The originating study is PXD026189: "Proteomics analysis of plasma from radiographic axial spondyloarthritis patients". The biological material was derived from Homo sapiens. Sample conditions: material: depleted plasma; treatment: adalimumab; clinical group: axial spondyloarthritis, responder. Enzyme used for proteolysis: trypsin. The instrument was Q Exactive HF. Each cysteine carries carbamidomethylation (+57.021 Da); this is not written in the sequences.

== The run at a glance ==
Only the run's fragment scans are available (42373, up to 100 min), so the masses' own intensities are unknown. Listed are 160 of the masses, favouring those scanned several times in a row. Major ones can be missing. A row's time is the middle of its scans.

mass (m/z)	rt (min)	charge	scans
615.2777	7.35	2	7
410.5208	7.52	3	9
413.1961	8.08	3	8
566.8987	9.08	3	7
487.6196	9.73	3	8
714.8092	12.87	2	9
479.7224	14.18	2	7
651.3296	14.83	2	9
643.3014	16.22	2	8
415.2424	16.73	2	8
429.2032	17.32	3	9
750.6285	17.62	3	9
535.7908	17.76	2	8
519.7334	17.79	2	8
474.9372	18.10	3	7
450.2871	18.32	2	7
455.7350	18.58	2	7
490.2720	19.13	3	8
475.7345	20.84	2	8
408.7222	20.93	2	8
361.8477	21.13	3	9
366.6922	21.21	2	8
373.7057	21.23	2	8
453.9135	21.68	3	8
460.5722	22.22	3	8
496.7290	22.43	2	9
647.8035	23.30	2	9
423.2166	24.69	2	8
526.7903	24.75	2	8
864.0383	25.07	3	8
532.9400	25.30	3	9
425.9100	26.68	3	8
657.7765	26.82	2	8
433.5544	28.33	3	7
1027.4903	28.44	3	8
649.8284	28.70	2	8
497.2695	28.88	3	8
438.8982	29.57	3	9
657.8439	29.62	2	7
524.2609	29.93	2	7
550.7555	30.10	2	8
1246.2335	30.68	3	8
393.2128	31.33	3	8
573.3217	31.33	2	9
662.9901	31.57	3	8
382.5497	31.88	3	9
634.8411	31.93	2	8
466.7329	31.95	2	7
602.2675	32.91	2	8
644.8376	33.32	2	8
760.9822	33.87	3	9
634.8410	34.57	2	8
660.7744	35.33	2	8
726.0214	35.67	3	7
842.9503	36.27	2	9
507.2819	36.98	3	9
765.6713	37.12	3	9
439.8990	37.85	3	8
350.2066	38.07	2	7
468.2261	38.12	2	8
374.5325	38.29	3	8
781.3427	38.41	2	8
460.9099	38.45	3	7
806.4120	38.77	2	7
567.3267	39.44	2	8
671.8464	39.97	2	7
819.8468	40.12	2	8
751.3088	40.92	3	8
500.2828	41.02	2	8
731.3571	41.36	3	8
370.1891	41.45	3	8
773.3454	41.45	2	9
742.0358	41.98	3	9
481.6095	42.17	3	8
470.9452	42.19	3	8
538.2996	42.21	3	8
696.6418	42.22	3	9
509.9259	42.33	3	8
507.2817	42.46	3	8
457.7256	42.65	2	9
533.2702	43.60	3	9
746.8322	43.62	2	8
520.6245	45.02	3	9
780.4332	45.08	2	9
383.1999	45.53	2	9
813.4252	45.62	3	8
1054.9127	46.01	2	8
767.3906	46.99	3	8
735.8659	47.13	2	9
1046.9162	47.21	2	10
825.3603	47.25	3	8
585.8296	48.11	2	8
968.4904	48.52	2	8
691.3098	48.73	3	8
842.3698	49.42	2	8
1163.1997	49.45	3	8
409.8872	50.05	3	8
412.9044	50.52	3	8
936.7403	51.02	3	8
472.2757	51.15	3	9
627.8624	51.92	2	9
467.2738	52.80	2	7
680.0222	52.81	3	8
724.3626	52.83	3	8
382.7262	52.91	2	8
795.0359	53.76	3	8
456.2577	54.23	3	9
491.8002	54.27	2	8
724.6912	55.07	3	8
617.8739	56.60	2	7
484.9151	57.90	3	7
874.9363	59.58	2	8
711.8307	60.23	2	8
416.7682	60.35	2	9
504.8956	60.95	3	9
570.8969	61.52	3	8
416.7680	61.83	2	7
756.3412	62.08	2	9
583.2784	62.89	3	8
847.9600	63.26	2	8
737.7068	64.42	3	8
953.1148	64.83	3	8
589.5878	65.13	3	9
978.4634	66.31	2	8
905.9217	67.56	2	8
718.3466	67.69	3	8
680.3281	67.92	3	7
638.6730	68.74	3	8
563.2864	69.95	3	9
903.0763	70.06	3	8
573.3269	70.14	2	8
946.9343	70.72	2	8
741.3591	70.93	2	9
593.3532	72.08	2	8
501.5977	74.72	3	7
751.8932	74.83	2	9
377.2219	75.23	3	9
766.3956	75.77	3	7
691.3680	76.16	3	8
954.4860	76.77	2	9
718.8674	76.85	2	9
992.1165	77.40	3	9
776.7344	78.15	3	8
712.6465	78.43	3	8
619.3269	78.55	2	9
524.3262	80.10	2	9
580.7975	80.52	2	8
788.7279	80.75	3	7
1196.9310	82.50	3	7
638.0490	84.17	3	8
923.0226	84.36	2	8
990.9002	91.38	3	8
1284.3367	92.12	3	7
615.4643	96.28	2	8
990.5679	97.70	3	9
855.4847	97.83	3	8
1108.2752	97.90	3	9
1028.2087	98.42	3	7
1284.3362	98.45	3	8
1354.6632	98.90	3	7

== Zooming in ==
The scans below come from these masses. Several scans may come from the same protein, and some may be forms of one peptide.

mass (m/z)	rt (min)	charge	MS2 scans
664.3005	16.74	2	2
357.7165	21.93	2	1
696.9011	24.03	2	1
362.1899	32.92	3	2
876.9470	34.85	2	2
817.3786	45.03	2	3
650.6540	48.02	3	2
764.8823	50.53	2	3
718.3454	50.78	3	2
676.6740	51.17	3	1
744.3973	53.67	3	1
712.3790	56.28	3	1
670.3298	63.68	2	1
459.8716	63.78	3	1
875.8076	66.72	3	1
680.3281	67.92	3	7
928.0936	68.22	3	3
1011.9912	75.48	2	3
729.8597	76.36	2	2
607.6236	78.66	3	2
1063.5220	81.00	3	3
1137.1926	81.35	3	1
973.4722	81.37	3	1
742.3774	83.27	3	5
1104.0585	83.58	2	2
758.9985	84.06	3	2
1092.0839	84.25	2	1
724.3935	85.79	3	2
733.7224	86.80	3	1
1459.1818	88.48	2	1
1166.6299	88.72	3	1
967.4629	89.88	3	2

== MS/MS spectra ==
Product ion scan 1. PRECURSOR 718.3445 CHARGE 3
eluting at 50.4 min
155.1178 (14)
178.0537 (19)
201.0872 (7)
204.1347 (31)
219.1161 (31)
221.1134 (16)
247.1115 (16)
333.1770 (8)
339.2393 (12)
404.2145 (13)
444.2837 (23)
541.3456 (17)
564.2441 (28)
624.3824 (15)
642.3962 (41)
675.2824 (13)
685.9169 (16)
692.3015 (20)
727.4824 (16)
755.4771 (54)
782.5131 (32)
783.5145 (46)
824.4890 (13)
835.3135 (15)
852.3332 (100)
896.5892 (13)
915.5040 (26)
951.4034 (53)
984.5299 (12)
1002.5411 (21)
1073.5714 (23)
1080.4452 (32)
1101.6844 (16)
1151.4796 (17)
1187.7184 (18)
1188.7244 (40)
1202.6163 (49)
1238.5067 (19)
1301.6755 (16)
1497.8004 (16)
Candidates:
1) SRLLATLCSAEVCQCAEGK (confidence 99%)
Protein: Complement C4-A (C4A, P0C0L4) (or a close relative)
Interpreted peaks: y7 (852.33), b7 (755.48), y8 (951.40), b11 (1202.62), b6 (642.40), y9 (1080.45), y2 (204.13), y5 (564.24), b8 (915.50), b10 (1073.57), b9 (1002.54), y6 (692.30), y11 (1238.51), y10 (1151.48), b5 (541.35), a7 (727.48), b12 (1301.68), b6-H2O (624.38), y7-NH3 (835.31), y6-NH3 (675.28), y4 (404.21), b9-H2O (984.53), y3 (333.18), internal-AE (201.09)

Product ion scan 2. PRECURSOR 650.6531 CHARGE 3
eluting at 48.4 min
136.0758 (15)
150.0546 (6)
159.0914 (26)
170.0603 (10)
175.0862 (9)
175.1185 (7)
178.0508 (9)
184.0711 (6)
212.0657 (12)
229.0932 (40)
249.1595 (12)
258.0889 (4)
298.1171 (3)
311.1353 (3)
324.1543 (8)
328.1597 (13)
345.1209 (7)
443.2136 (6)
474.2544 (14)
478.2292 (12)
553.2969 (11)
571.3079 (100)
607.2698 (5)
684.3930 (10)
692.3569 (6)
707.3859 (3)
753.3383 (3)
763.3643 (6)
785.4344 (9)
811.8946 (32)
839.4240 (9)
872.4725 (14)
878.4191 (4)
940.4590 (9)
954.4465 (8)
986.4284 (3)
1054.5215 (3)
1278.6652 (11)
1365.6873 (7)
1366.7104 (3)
Candidates:
1) NNVPCSPKVDFTLSSER (confidence 99%)
Protein: Complement C4-A (C4A, P0C0L4) (or a close relative)
Interpreted peaks: b2 (229.09), y14 2+ (811.89), b3 (328.16), b2-NH3 (212.07), y4 (478.23), y11 (1278.67), y7 (839.42), y8 (954.45), y12 (1365.69), internal-PCS (345.12), y1 (175.12), y13 2+ (763.36), y6 (692.36), b3-NH3 (311.14)

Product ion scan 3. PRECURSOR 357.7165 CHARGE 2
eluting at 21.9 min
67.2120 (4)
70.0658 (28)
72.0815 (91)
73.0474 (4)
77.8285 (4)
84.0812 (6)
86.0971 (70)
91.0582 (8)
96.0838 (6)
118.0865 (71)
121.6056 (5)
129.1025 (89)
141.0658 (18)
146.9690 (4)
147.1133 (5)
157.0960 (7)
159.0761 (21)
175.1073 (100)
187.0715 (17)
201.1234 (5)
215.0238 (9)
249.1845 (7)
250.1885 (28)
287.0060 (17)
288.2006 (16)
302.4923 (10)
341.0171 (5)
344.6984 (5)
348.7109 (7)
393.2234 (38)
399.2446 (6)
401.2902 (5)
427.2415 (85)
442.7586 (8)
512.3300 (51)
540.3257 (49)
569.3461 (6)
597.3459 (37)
Candidates:
1) RQAALGV (confidence 70%)
Protein: Glutathione peroxidase 3 (GPX3, P22352), if the peptide is right
Interpreted peaks: y2 (175.11), Imm-V (72.08), b4 (427.24), y1 (118.09), Imm-L/I (86.10), a5 (512.33), b5 (540.33), b6 (597.35), parent-H2O 2+ (348.71), y2-H2O (157.10), a4 (399.24)

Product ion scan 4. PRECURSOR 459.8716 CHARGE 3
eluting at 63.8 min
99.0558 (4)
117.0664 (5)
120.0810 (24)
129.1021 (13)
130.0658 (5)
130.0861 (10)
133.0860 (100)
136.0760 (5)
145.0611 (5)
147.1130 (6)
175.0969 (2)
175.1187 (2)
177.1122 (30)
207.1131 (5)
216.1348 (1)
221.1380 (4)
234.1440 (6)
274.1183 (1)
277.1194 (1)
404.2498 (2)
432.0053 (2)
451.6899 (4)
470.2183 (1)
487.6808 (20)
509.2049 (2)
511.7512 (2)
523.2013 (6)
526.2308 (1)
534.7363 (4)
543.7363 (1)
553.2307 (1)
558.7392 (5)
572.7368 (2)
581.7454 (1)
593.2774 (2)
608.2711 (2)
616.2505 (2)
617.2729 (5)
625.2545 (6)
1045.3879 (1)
Candidates:
1) GSFEFPVGDAVSK and a calcium ion in place of two protons (+37.947 Da), position not fixed by the fragments (confidence 90%)
Protein: Complement C4-A (C4A, P0C0L4) (or a close relative)
Interpreted peaks: Imm-F (120.08), y1-H2O (129.10), y1-NH3 (130.09), y1 (147.11), y2 (234.14), b2 (145.06), a2 (117.07), y11 2+ (617.27), y10-H2O 2+ (534.74), y4 (404.25), y11-H2O 2+ (608.27), b3-H2O (274.12), y2-H2O (216.13), b10 (1045.39), y10 2+ (543.74)

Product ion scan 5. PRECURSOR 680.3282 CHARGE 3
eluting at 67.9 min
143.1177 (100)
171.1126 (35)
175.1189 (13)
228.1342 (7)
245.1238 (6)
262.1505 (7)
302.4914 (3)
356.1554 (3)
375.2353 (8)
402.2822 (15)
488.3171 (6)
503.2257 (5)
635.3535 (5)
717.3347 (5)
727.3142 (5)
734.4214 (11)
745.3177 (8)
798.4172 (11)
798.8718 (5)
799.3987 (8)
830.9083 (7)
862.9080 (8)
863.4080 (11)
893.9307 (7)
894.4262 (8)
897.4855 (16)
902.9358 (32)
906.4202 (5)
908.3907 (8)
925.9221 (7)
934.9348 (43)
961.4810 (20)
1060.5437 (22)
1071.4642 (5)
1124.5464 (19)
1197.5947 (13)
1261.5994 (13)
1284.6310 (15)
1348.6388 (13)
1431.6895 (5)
Candidates:
1) AVGSGATFSHYYYM(ox)ILSR (confidence 99%)
Protein: Complement C4-A (C4A, P0C0L4) (or a close relative)
Interpreted peaks: a2 (143.12), y16 2+ (934.93), b2 (171.11), y16-CH4SO 2+ (902.94), y8-CH4SO (1060.54), y7 (961.48), y8 (1124.55), y7-CH4SO (897.49), y10-CH4SO (1284.63), y1 (175.12), y9 (1261.60), y10 (1348.64), y6 (798.42), y6-CH4SO (734.42), y14 2+ 13C (863.41), y3 (375.24), y14 2+ (862.91), b3 (228.13), y16-H2O 2+ (925.92), y14-CH4SO 2+ (830.91), y2 (262.15), y4 (488.32), y2-NH3 (245.12), y15 2+ (906.42), y5 (635.35), y12 2+ (798.87)

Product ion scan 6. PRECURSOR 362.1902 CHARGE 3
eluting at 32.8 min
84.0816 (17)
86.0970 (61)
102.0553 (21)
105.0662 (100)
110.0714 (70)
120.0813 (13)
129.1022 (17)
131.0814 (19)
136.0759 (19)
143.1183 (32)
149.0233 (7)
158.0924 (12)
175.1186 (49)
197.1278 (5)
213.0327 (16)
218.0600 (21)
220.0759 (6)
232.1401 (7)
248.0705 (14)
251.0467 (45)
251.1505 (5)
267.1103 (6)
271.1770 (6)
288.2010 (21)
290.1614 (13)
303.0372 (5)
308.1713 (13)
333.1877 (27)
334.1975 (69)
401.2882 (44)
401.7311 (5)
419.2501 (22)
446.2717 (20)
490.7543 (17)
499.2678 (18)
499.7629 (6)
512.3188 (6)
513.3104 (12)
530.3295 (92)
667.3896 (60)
Candidates:
1) SCGLHQ(deam)LLR (confidence 99%)
Protein: Complement C4-A (C4A, P0C0L4) (or a close relative)
Interpreted peaks: y4 (530.33), Imm-H (110.07), y5 2+ (334.20), Imm-L/I (86.10), y5 (667.39), y1 (175.12), y3 (401.29), y7 2+ (419.25), y2 (288.20), internal-CG (218.06), y8 2+ (499.27), y8-NH3 2+ (490.75), b2 (248.07), internal-GLH (308.17), y4-NH3 (513.31), y1-NH3 (158.09), internal-HQ(deam) (267.11), y4-H2O (512.32), y2-NH3 (271.18), a2 (220.08), internal-LH (251.15)

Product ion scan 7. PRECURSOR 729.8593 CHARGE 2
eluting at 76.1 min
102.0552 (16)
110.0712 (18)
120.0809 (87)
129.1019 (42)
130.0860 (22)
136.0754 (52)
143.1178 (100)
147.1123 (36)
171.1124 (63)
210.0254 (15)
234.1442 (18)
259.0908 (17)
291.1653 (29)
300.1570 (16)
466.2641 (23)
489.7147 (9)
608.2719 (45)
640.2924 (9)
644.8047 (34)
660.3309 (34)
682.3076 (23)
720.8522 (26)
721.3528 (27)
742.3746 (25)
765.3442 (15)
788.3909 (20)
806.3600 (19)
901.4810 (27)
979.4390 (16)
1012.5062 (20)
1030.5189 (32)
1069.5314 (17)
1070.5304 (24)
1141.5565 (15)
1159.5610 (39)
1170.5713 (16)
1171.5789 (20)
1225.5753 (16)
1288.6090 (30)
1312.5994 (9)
Candidates: no confident match

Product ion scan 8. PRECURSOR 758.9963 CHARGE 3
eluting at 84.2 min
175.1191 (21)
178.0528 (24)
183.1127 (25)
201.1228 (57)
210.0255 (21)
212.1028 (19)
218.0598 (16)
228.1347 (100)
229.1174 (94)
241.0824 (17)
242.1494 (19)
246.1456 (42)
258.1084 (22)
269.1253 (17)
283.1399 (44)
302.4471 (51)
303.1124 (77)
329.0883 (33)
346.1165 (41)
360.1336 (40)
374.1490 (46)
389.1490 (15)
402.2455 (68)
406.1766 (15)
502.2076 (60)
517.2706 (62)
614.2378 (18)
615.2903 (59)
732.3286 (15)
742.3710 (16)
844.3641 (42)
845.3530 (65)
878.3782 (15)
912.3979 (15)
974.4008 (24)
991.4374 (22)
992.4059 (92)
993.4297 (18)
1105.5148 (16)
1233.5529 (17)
Candidates:
1) AACAQLN(deam)DFLQEYGTQGCQV at M+1 (confidence 85%)
Protein: Complement C4-A (C4A, P0C0L4) (or a close relative)
Interpreted peaks: y2-H2O (228.13), y2-NH3 (229.12), b9 (992.41), b3 (303.11), b8 (845.35), b5 (502.21), b6 (615.29), b4 (374.15), y2 (246.15), internal-QGC (346.12), internal-CAQ (360.13), b9-H2O (974.40), internal-QE (258.11), internal-QL (242.15), b11 (1233.55), b10 (1105.51), internal-GC (218.06), y3-NH3 (389.15), y8 (912.40), y3 (406.18)

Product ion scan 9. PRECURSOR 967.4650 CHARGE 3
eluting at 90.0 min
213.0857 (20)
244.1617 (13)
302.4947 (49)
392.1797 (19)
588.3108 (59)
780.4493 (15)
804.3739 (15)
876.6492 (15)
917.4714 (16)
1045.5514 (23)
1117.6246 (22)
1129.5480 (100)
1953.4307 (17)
Candidates:
1) EVYMPSSIFQDDFVIPDISEPGTWK (confidence 60%)
Protein: Complement C4-A (C4A, P0C0L4) (or a close relative), if the peptide is right
Interpreted peaks: y10 (1129.55), y5 (588.31), internal-PD (213.09), b3 (392.18), y8 (917.47)

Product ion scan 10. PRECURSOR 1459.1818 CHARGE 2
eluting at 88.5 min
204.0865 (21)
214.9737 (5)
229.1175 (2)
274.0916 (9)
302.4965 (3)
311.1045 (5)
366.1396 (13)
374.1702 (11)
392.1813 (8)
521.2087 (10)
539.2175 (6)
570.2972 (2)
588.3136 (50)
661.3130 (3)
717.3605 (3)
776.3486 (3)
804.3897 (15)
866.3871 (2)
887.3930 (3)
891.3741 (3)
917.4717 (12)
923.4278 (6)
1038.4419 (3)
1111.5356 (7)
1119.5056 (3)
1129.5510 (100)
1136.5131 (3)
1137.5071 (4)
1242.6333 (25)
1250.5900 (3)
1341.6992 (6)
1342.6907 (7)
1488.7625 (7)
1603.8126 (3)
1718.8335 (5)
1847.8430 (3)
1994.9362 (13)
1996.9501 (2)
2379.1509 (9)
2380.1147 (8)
Candidates:
1) EVYM(ox)PSSIFQ(deam)DDFVIPDISEPGTWK (confidence 98%)
Protein: Complement C4-A (C4A, P0C0L4) (or a close relative)
Interpreted peaks: y10 (1129.55), y5 (588.31), y11 (1242.63), y7 (804.39), y17 (1994.94), y8 (917.47), b3-H2O (374.17), b4-H2O (521.21), y21 (2379.15), b3 (392.18), y13 (1488.76), y10-H2O (1111.54), y12 (1341.70), b4 (539.22), b8 (923.43), internal-YM(ox) (311.10), y15 (1718.83), y16 (1847.84), y14 (1603.81), y6 (717.36), y5-H2O (570.30), b2 (229.12)

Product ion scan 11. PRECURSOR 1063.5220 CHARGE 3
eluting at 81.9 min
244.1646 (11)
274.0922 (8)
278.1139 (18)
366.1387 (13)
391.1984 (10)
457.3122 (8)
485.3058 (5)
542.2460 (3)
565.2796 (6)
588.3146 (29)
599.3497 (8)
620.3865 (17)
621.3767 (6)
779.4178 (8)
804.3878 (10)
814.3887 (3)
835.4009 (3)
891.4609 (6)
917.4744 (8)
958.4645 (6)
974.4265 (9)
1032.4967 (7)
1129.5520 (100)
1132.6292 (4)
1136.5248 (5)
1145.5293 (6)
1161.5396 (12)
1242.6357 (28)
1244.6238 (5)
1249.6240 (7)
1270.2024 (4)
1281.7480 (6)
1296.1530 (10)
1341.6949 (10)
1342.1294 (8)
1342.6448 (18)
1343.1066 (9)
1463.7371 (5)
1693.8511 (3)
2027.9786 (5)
Candidates:
1) KKEVYM(ox)P(ox)SSIFQDDFVIPDISEPGTWK (confidence 35%)
Protein: Complement C4-A (C4A, P0C0L4) (or a close relative), if the peptide is right
Interpreted peaks: y10 (1129.55), y5 (588.31), y11 (1242.64), y7 (804.39), y12 (1341.69), y8 (917.47), a4 (457.31), y9 (1032.50), y10 2+ (565.28), b4 (485.31), internal-PDISE (542.25)

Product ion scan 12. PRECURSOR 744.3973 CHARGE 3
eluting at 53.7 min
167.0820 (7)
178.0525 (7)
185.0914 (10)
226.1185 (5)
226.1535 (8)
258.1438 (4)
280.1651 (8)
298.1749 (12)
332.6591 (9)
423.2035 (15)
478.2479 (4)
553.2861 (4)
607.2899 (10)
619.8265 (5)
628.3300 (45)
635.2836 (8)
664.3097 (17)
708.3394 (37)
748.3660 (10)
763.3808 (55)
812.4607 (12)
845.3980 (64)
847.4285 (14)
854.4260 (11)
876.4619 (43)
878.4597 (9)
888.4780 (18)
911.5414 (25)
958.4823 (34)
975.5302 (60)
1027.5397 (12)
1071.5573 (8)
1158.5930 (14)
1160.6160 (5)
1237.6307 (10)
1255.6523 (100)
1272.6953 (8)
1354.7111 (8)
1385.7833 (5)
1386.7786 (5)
Candidates: unidentified

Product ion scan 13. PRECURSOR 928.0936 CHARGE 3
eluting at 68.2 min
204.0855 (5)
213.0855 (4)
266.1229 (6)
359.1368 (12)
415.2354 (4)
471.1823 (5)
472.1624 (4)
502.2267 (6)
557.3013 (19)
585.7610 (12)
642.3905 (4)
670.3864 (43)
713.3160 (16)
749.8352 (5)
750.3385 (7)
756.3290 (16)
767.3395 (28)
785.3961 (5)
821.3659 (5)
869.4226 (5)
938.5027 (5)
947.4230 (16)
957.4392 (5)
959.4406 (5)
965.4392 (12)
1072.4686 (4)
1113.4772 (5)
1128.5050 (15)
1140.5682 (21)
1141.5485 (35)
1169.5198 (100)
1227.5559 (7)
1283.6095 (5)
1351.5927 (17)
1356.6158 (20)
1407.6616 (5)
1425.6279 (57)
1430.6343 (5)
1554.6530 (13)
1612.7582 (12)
Candidates:
1) GRTLEIPGN(deam)SDPNM(ox)IPDGDFNSYVR at M+1 (confidence 45%)
2) GRTLEIPGN(deam)SDPN(deam)M(ox)IPDGDFNSYVR (confidence 45%)
Protein: Complement C4-A (C4A, P0C0L4) (or a close relative)
Interpreted peaks under the best match: y10 (1169.52), b6 (670.39), b11 (1141.55), b5 (557.30), b15 (1612.76), internal-PNM(ox) (359.14), b14 2+ (750.34), y8 (957.44), y6 (785.40), y9 (1072.47), a6 (642.39), internal-DP (213.09), internal-PGN(deam)SD (472.16)

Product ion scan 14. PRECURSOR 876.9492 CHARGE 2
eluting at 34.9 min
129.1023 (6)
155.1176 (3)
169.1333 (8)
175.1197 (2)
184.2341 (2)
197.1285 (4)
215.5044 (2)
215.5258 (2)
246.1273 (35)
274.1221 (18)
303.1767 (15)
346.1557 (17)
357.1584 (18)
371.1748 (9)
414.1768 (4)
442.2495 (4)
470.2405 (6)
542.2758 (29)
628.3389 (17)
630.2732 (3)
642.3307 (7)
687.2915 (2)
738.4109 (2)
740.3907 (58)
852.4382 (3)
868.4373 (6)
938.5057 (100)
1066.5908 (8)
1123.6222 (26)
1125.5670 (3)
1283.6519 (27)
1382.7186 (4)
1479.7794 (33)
Candidates:
1) CLPVCGKPVNPVEQR (confidence 99%)
Protein: Complement C1r subcomponent (C1R, P00736)
Interpreted peaks: y8 (938.51), y13 2+ (740.39), a2 (246.13), y13 (1479.78), internal-PVCGK (542.28), y11 (1283.65), y10 (1123.62), internal-PVC (357.16), b2 (274.12), internal-CGK (346.16), y5 (628.34), y2 (303.18), b3 (371.17), internal-PV-CO (169.13), y9 (1066.59), y11 2+ (642.33), parent-NH3 2+ (868.44), b4 (470.24), internal-PV (197.13), a4 (442.25), y12 (1382.72), b5 (630.27), b10 (1125.57), y1 (175.12), b6 (687.29)

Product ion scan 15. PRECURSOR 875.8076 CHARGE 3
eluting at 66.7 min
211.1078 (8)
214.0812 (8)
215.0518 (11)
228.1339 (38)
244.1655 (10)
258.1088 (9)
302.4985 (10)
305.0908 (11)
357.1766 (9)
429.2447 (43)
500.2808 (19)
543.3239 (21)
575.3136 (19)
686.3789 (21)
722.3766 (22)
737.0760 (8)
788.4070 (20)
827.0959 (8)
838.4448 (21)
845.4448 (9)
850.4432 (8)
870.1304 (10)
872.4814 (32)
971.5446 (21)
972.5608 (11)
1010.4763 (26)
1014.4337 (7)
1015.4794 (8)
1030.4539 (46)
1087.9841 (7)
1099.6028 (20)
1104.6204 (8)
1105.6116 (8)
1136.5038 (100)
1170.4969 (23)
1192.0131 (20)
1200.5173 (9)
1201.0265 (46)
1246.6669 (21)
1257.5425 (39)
Candidates:
1) SCGLHQLLRGPEVQLVAHSPWLK (confidence 60%)
Protein: Complement C4-A (C4A, P0C0L4) (or a close relative), if the peptide is right
Interpreted peaks: y3-NH3 (429.24), y7 (838.44), y4 (543.32), b14 2+ (788.41), b3 (305.09), parent-NH3 3+ (870.13), y19 2+ (1104.62)

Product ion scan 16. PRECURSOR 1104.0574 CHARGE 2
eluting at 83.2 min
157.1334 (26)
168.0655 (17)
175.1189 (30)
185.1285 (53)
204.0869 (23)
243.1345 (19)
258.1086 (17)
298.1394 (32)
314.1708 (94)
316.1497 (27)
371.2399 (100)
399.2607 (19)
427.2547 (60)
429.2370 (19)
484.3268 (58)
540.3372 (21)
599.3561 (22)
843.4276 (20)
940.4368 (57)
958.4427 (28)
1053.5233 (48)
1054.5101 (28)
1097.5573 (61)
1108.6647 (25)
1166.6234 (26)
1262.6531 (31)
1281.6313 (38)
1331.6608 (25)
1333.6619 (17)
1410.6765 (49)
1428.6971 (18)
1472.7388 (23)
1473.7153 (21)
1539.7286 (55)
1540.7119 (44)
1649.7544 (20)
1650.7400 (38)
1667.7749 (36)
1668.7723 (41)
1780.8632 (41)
Candidates: unidentified

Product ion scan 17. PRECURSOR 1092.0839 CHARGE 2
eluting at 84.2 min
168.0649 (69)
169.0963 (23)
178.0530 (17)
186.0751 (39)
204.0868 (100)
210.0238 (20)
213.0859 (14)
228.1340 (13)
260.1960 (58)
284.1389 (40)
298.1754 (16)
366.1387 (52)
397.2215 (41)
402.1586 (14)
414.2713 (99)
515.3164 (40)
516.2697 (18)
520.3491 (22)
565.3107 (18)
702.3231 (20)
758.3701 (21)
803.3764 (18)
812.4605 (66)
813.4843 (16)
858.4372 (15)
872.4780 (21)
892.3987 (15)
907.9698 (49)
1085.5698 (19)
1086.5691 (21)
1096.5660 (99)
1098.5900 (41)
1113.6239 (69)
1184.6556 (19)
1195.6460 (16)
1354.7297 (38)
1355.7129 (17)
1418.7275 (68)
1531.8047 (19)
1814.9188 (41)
Candidates:
1) SLPAPWLSM(ox)APVSW(ox)ITPGLK (confidence 35%)
Protein: Alpha-1B-glycoprotein (A1BG, P04217), if the peptide is right
Interpreted peaks: y4 (414.27), y10 (1113.62), y13 (1418.73), y7-H2O (812.46), y2 (260.20), y16 2+ (907.97), internal-PWL (397.22), y16 (1814.92), y5 (515.32), y13-CH4SO (1354.73), internal-PWLSM(ox)A (702.32), y11 (1184.66), y14 (1531.80), internal-PAPWL (565.31), b3 (298.18)

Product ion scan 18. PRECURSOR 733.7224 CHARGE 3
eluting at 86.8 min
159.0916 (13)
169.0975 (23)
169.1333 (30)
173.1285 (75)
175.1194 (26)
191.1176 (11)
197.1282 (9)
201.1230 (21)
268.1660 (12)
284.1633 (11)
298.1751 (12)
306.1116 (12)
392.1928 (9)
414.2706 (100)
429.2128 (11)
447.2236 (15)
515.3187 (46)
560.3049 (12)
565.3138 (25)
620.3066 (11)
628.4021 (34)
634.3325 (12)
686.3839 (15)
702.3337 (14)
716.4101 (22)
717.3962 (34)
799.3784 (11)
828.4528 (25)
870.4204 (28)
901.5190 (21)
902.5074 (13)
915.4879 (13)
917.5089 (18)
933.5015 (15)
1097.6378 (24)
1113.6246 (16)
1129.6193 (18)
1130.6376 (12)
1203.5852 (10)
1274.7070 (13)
Candidates:
1) SLPAPWLSM(ox)APVSW(diox)ITPGLK (confidence 35%)
Protein: Alpha-1B-glycoprotein (A1BG, P04217), if the peptide is right
Interpreted peaks: y4 (414.27), a2 (173.13), y5 (515.32), y6 (628.40), internal-PV-CO (169.13), y10 2+ (565.31), y7-H2O (828.45), internal-PA (169.10), b2 (201.12), y10 (1129.62), y8 (933.50), Imm-W (159.09), y8-H2O (915.49), b3 (298.18), internal-SM(ox)A (306.11), b6-H2O (634.33), internal-APV (268.17), internal-PV (197.13)

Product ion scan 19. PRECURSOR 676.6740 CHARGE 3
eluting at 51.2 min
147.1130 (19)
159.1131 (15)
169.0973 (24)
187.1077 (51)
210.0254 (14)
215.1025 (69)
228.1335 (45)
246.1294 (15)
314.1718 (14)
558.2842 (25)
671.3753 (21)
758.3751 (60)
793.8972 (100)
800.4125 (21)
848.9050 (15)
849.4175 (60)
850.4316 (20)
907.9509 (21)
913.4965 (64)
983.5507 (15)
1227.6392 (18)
Candidates:
1) VDVQAGACEGKLELSVD(-h2o)GAK (confidence 60%)
2) VDVQAGACEGKLELS(-h2o)VDGAK (confidence 30%)
The site of the modification is ambiguous.
Protein: Complement C4-A (C4A, P0C0L4) (or a close relative)
Interpreted peaks under the best match: y16 2+ (793.90), b2 (215.10), y9 (913.50), y15 2+ (758.38), y17-NH3 2+ (849.42), a2 (187.11), internal-VQ (228.13), y6 (558.28), y7 (671.38), y8 (800.41), y1 (147.11), y12 (1227.64), y17-H2O 2+ (848.91), b3 (314.17)

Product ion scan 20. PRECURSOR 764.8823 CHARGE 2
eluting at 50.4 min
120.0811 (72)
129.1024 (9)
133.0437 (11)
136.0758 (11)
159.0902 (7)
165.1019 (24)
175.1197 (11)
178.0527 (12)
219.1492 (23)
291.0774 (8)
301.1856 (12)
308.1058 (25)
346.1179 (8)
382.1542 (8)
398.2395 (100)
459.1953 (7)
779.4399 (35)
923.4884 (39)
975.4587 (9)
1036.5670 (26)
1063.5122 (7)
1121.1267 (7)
Candidates:
1) FCGQLGSPLGNPPGK (confidence 90%)
Protein: Complement C1r subcomponent (C1R, P00736)
Interpreted peaks: y4 (398.24), Imm-F (120.08), y10 (923.49), y8 (779.44), y11 (1036.57), b2 (308.11), y3 (301.19), Imm-C(cam) (133.04), y1-H2O (129.10), internal-CGQ (346.12)

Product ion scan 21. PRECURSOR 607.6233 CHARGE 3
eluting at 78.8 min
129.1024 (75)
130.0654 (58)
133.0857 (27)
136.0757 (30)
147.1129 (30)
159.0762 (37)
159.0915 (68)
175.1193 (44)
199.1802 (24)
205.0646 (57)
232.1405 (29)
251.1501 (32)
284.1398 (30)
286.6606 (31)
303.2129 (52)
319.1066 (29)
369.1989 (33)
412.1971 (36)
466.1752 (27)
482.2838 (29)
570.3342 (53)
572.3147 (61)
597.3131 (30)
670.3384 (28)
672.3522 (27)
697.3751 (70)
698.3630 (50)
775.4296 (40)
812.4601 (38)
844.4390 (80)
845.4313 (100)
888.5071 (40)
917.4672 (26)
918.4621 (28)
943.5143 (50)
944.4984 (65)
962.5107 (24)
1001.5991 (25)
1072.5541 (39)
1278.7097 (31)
Candidates:
1) M(ox)GNFPWQVFTN(deam)IHGR (confidence 85%)
Protein: Complement C1r subcomponent (C1R, P00736)
Interpreted peaks: y7 (845.43), Imm-W (159.09), y8 (944.50), b2 (205.06), y6 (698.36), y1 (175.12), y9 (1072.55), internal-PWQ (412.20), y3 (369.20), y5 (597.31), b3 (319.11), y2 (232.14), y4 (482.28), b4 (466.18)

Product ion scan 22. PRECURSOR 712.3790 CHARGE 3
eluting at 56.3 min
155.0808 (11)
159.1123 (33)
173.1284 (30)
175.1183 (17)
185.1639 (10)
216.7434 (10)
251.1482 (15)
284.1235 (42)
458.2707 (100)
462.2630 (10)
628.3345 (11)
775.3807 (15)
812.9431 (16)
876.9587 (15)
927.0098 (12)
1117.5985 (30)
Candidates:
1) GPEVQLVAHSPW(ox)LKDSLSR (confidence 35%)
Protein: Complement C4-A (C4A, P0C0L4) (or a close relative), if the peptide is right
Interpreted peaks: b3 (284.12), y9 (1117.60), y1 (175.12), y14 2+ (812.94), y15 2+ (876.96), b2 (155.08), y4 (462.26)

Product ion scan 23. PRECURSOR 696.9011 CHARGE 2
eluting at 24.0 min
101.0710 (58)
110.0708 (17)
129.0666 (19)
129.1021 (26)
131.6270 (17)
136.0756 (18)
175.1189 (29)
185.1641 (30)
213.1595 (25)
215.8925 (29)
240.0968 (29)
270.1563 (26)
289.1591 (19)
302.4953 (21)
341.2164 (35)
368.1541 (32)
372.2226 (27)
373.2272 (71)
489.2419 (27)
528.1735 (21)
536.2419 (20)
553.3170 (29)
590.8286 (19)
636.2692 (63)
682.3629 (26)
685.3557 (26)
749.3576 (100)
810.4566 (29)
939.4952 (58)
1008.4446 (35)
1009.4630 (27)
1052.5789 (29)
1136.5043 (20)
Candidates:
1) VLQIEKEGAIHR (confidence 99%)
Protein: Complement C4-A (C4A, P0C0L4) (or a close relative)
Interpreted peaks: y8 (939.50), Imm-Q (101.07), b3 (341.22), a2 (185.16), y1 (175.12), y7 (810.46), y9 (1052.58), y5 (553.32), y6 (682.36), b2 (213.16), y10 2+ (590.83), Imm-H (110.07)

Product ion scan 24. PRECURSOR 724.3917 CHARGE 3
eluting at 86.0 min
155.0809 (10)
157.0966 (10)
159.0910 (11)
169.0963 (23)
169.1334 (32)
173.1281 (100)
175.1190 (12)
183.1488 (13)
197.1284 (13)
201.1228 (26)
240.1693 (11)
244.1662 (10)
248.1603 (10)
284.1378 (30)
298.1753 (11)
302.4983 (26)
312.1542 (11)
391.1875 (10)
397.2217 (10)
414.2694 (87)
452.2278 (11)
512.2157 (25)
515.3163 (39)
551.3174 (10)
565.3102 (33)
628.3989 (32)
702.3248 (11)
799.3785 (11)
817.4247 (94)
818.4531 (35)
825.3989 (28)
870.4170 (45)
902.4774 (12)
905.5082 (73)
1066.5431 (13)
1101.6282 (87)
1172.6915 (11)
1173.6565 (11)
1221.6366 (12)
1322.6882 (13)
Candidates:
1) SLPAPWLSM(ox)APVSW(kyn)ITPGLK (confidence 30%)
2) SLPAPW(ox)LSMAPVSW(kyn)ITPGLK (confidence 10%)
The site of the modification is ambiguous.
Protein: Alpha-1B-glycoprotein (A1BG, P04217), if the peptide is right
Interpreted peaks under the best match: a2 (173.13), y4 (414.27), y10 (1101.63), y8 (905.51), y5 (515.32), internal-PAPWL (565.31), internal-PV-CO (169.13), y6 (628.40), internal-PW (284.14), b2 (201.12), internal-PA (169.10), internal-PV (197.13), Imm-W (159.09), internal-PWLSM(ox)A (702.32), internal-PAPW (452.23), b3 (298.18), internal-PWL (397.22), internal-PG (155.08), y10 2+ (551.32)

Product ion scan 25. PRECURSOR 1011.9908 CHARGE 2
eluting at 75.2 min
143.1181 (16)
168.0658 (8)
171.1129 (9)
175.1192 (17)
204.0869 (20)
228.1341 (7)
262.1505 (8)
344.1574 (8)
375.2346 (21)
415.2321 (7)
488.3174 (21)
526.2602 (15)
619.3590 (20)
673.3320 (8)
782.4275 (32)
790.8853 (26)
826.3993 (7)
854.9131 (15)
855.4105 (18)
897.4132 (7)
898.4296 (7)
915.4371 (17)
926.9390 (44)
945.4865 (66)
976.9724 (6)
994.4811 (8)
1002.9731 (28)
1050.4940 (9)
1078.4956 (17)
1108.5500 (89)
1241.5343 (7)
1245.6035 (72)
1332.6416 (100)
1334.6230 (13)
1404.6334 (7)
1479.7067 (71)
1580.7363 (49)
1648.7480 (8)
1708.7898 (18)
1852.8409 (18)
Relative to scan 5, this peptide measures about 16.00 Da lighter. Recurring here: that scan's b2, b3, y1, y2, y3 and y4. Moved by the same mass: that scan's y5 to 619.36, y6 to 782.43, y7 to 945.49, y8 to 1108.55, y9 to 1245.60.
Candidates:
1) AVGSGATFSHYYYMILSR (confidence 99%)
Protein: Complement C4-A (C4A, P0C0L4) (or a close relative)
Interpreted peaks: y10 (1332.64), y8 (1108.55), y9 (1245.60), y11 (1479.71), y7 (945.49), y16 2+ (926.94), y6 (782.43), parent-H2O 2+ (1002.97), y12 2+ (790.89), y3 (375.23), y4 (488.32), y5 (619.36), y14 2+ 13C (855.41), b11 (1078.50), y1 (175.12), b10 (915.44), a2 (143.12), y14 2+ (854.91), b7-H2O (526.26), b2 (171.11), a11 (1050.49), b8-H2O (673.33), b15 (1648.75), y2 (262.15), y13 2+ (826.40), b10-H2O (897.41), b13 (1404.63), y15 2+ (898.43), b3 (228.13)

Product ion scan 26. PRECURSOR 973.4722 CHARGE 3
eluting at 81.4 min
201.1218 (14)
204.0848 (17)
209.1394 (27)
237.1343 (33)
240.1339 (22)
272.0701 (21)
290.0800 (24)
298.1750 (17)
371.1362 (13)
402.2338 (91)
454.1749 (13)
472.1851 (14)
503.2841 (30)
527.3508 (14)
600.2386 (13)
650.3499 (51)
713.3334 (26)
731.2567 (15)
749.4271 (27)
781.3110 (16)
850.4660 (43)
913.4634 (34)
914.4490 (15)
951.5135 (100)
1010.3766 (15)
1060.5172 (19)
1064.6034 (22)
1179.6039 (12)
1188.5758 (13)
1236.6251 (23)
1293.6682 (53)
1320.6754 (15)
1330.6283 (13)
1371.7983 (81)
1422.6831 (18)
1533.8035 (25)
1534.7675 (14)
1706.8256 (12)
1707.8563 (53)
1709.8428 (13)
Candidates:
1) LFLFESGDQRWETSIM(ox)VKEPTN(deam)GSK at M+2 (confidence 25%)
Protein: Cilia- and flagella-associated protein 57 (CFAP57, Q96MR6), if the peptide is right
Interpreted peaks: b5 (650.35), y15-NH3 (1706.83)

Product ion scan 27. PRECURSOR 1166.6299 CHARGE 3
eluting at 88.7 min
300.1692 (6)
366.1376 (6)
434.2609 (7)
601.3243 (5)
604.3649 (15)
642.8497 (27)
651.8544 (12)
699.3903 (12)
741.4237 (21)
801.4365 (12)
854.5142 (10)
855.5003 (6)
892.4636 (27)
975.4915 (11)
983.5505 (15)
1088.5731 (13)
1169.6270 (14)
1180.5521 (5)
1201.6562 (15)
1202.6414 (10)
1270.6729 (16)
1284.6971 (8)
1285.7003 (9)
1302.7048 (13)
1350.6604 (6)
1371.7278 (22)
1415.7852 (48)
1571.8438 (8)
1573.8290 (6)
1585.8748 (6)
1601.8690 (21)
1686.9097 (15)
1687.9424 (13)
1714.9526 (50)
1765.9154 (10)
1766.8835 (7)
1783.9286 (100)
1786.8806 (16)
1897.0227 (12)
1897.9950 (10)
Candidates:
1) VETVDRFQILTLWLPDSLTTWEIHGLSLSK (confidence 99%)
Protein: Complement C4-A (C4A, P0C0L4) (or a close relative)
Interpreted peaks: y16 (1783.93), b14 (1714.95), b12 (1415.79), b11-H2O 2+ (642.85), y16 2+ (892.46), y12 (1371.73), b13 (1601.87), y7 (741.42), y11 (1270.67), y6 (604.36), y9 (983.55), b10 (1201.66), y10 (1169.63), b11 (1302.70), b9 (1088.57), b12-H2O 2+ (699.39), y17 (1897.02), b11 2+ (651.85), b13 2+ (801.44), b8 (975.49), y8 (854.51), y16-H2O (1765.92), b11-H2O 13C (1285.70), b11-H2O (1284.70), y14 (1571.84), y4 (434.26), y16-NH3 (1766.88), internal-LW (300.17)

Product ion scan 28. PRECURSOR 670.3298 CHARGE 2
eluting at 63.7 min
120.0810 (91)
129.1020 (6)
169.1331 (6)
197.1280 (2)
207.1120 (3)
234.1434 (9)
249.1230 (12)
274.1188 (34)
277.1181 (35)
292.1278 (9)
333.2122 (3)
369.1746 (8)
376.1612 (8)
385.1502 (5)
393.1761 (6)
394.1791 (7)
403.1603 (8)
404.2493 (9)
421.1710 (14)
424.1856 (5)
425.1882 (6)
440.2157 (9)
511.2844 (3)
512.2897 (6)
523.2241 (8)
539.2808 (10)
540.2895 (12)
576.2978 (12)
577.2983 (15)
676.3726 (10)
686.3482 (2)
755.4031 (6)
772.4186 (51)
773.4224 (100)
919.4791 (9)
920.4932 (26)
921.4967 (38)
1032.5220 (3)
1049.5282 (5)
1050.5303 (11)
Candidates:
1) GSFEFPVGDAVSK (confidence 99%)
Protein: Complement C4-A (C4A, P0C0L4) (or a close relative)
Interpreted peaks: Imm-F (120.08), y8 (772.42), internal-FE (277.12), b3-H2O (274.12), b4 (421.17), internal-FE-CO (249.12), y6 (576.30), internal-PVGDAV (539.28), b3 (292.13), y4 (404.25), internal-PVGDA (440.22), y9 (919.48), y2 (234.14), internal-PVGD (369.17), b4-H2O (403.16), internal-PV-CO (169.13), y1-H2O (129.10), a4 (393.18), internal-FEF (424.19), y3 (333.21), internal-PV (197.13)

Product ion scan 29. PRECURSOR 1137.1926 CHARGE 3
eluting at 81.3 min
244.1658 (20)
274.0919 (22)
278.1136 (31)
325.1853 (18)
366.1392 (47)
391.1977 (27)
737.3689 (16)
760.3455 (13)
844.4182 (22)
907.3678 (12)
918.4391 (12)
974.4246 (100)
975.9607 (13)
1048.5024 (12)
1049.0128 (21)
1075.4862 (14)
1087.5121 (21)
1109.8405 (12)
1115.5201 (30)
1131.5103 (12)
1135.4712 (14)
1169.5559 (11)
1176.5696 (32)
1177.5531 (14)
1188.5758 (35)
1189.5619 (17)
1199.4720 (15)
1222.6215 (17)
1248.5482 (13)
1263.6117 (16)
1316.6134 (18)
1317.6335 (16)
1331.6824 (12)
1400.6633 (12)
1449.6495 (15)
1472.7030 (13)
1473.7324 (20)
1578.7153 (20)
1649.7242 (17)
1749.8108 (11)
Candidates:
1) LSKENVISSSPEDSGMGNDISAEDICAEDIPK at M+2 (confidence 50%)
Protein: Zinc finger and BTB domain-containing protein 11 (ZBTB11, O95625), if the peptide is right
Interpreted peaks: b14 (1473.73), y2 (244.17), y10 (1189.56), b14 2+ (737.37)

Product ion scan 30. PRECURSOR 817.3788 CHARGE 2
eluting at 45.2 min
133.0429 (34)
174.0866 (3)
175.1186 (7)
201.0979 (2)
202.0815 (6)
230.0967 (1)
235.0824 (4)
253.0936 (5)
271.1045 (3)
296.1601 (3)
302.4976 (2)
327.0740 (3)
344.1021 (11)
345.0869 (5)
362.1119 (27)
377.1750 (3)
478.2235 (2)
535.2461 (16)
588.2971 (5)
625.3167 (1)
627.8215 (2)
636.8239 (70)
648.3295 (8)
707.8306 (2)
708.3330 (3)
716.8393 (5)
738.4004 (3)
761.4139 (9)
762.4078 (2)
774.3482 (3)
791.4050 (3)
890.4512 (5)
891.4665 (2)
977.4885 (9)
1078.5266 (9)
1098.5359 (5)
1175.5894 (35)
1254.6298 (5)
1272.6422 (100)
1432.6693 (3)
Candidates:
1) NSCPPTSELLGTSDR (confidence 99%)
Protein: Glutathione peroxidase 3 (GPX3, P22352)
Interpreted peaks: y12 (1272.64), y12 2+ (636.82), y11 (1175.59), Imm-C(cam) (133.04), b3 (362.11), y5 (535.25), b3-H2O (344.10), y10 (1078.53), y7 (761.41), y9 (977.49), y6 (648.33), y1 (175.12), b2 (202.08), y11 2+ (588.30), y13 2+ (716.84), y12-H2O (1254.63), b3-NH3 (345.09), y8 (890.45), a2 (174.09), internal-PPT (296.16), y13 (1432.67), y3 (377.18), y12-H2O 2+ (627.82), y4 (478.22), y13-H2O 2+ (707.83), internal-PPTSEL (625.32)

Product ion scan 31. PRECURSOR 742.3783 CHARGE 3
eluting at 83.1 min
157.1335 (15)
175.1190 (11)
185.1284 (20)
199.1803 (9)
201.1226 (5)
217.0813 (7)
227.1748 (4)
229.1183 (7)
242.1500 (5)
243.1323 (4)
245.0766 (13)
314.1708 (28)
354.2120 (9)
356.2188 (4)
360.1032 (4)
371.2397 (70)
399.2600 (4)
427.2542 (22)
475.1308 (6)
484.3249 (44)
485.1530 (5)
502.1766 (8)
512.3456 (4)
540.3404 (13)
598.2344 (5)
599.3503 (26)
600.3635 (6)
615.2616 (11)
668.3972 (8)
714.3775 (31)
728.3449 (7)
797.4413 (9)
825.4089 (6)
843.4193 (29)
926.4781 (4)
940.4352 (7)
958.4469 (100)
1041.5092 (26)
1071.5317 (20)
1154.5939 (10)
Candidates:
1) ALEILQEEDLIDEDDIPVR (confidence 99%)
Protein: Complement C4-A (C4A, P0C0L4) (or a close relative)
Interpreted peaks: y8 (958.45), y3 (371.24), y4 (484.32), y6 (714.38), y7 (843.42), b3 (314.17), b9 (1041.51), y5 (599.35), b4 (427.25), b2 (185.13), y9 (1071.53), a2 (157.13), internal-ED (245.08), b5 (540.34), y1 (175.12), b10 (1154.59), y3-NH3 (354.21), internal-IL-CO (199.18), b7 (797.44), internal-QEED (502.18), b6 (668.40), y8-H2O (940.44), internal-ED-CO (217.08), internal-DL (229.12), y7-H2O (825.41), internal-DEDD (475.13), internal-DL-CO (201.12), internal-LQ (242.15), internal-DED (360.10), a5 (512.35), internal-LE (243.13), a4 (399.26), internal-IL (227.17), b8 (926.48), internal-LEI (356.22)

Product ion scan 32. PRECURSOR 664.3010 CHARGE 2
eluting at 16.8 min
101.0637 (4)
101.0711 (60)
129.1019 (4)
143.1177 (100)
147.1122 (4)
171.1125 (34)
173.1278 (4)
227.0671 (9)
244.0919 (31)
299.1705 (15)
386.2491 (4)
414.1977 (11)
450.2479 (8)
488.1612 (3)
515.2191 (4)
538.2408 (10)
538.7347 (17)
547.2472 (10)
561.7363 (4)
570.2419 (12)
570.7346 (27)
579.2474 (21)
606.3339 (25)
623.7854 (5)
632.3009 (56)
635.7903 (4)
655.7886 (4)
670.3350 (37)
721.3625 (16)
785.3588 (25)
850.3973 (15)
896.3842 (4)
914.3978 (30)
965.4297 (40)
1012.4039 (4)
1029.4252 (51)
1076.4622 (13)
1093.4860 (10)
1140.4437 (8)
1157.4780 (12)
Candidates:
1) GLQDEDGYRM(ox)K (confidence 99%)
Protein: Complement C4-A (C4A, P0C0L4) (or a close relative)
Interpreted peaks: a2 (143.12), Imm-Q (101.07), parent-CH4SO 2+ (632.30), y8 (1029.43), y8-CH4SO (965.43), y5 (670.34), b2 (171.11), internal-QD (244.09), y7 (914.40), y9-NH3 2+ (570.73), y5-CH4SO (606.33), y6 (785.36), y9 2+ (579.25), y6-CH4SO (721.36), b3 (299.17), y7-CH4SO (850.40), y9-H2O 2+ (570.24), y9 (1157.48), b4 (414.20), y9-CH4SO (1093.49), y9-CH4SO 2+ (547.25), y3 (450.25), y1-H2O (129.10), y10 2+ (635.79), y8-NH3 (1012.40), y3-CH4SO (386.25), y7-H2O (896.38), y8 2+ (515.22), y1 (147.11), parent-NH3 2+ (655.79), internal-QDED (488.16)

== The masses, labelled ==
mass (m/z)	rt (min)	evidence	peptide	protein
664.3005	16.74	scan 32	GLQDEDGYRM(ox)K	C4A (or a close relative)
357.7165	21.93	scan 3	RQAALGV (uncertain)	GPX3, if the peptide is right
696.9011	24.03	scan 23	VLQIEKEGAIHR	C4A (or a close relative)
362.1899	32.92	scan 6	SCGLHQ(deam)LLR	C4A (or a close relative)
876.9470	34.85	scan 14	CLPVCGKPVNPVEQR	C1R
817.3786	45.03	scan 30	NSCPPTSELLGTSDR	GPX3
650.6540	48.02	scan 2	NNVPCSPKVDFTLSSER	C4A (or a close relative)
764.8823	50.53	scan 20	FCGQLGSPLGNPPGK	C1R
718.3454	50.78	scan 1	SRLLATLCSAEVCQCAEGK	C4A (or a close relative)
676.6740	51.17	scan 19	VDVQAGACEGKLELSVD(-h2o)GAK (site uncertain)	C4A (or a close relative)
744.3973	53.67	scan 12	not assigned	-
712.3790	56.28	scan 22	GPEVQLVAHSPW(ox)LKDSLSR (only a guess)	C4A (or a close relative), if the peptide is right
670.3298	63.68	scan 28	GSFEFPVGDAVSK	C4A (or a close relative)
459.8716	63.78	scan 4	GSFEFPVGDAVSK, carrying a calcium ion in place of two protons (+37.947 Da) at an undetermined site	C4A (or a close relative)
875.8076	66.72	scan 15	SCGLHQLLRGPEVQLVAHSPWLK (uncertain)	C4A (or a close relative), if the peptide is right
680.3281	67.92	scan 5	AVGSGATFSHYYYM(ox)ILSR	C4A (or a close relative)
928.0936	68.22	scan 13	GRTLEIPGN(deam)SDPNM(ox)IPDGDFNSYVR at M+1 (modification uncertain)	C4A (or a close relative)
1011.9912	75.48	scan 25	AVGSGATFSHYYYMILSR	C4A (or a close relative)
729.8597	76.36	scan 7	not assigned	-
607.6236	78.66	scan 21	M(ox)GNFPWQVFTN(deam)IHGR	C1R
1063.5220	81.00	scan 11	KKEVYM(ox)P(ox)SSIFQDDFVIPDISEPGTWK (only a guess)	C4A (or a close relative), if the peptide is right
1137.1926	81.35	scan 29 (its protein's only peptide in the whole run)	LSKENVISSSPEDSGMGNDISAEDICAEDIPK at M+2 (only a guess)	ZBTB11, if the peptide is right (rests on one peptide)
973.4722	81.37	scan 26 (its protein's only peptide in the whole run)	LFLFESGDQRWETSIM(ox)VKEPTN(deam)GSK at M+2 (only a guess)	CFAP57, if the peptide is right (rests on one peptide)
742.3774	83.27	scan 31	ALEILQEEDLIDEDDIPVR	C4A (or a close relative)
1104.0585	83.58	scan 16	not assigned	-
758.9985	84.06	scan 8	AACAQLN(deam)DFLQEYGTQGCQV at M+1	C4A (or a close relative)
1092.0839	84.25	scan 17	SLPAPWLSM(ox)APVSW(ox)ITPGLK (only a guess)	A1BG, if the peptide is right
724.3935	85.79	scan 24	SLPAPWLSM(ox)APVSW(kyn)ITPGLK (only a guess)	A1BG, if the peptide is right
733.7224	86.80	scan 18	SLPAPWLSM(ox)APVSW(diox)ITPGLK (only a guess)	A1BG, if the peptide is right
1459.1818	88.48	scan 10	EVYM(ox)PSSIFQ(deam)DDFVIPDISEPGTWK	C4A (or a close relative)
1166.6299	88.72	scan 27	VETVDRFQILTLWLPDSLTTWEIHGLSLSK	C4A (or a close relative)
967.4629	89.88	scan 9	EVYMPSSIFQDDFVIPDISEPGTWK (uncertain)	C4A (or a close relative), if the peptide is right

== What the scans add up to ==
- Scans 1, 2, 4, 5, 6, 8, 10, 13, 19, 23, 25, 27, 28, 31 and 32: 13 peptides of Complement C4-A (C4A, P0C0L4). These scans cover residues 64-80, 96-104, 190-214, 495-512, 560-579, 757-775, 786-815, 917-941, 955-979, 1576-1594, 1605-1615 and 1725-1744 of its 1744 residues. Each could also come from a close relative. Scans 9, 11, 15 and 22 may belong here too.
- Scans 14, 20 and 21: 3 peptides of Complement C1r subcomponent (C1R, P00736). These scans cover residues 88-102, 447-461 and 472-486 of its 705 residues.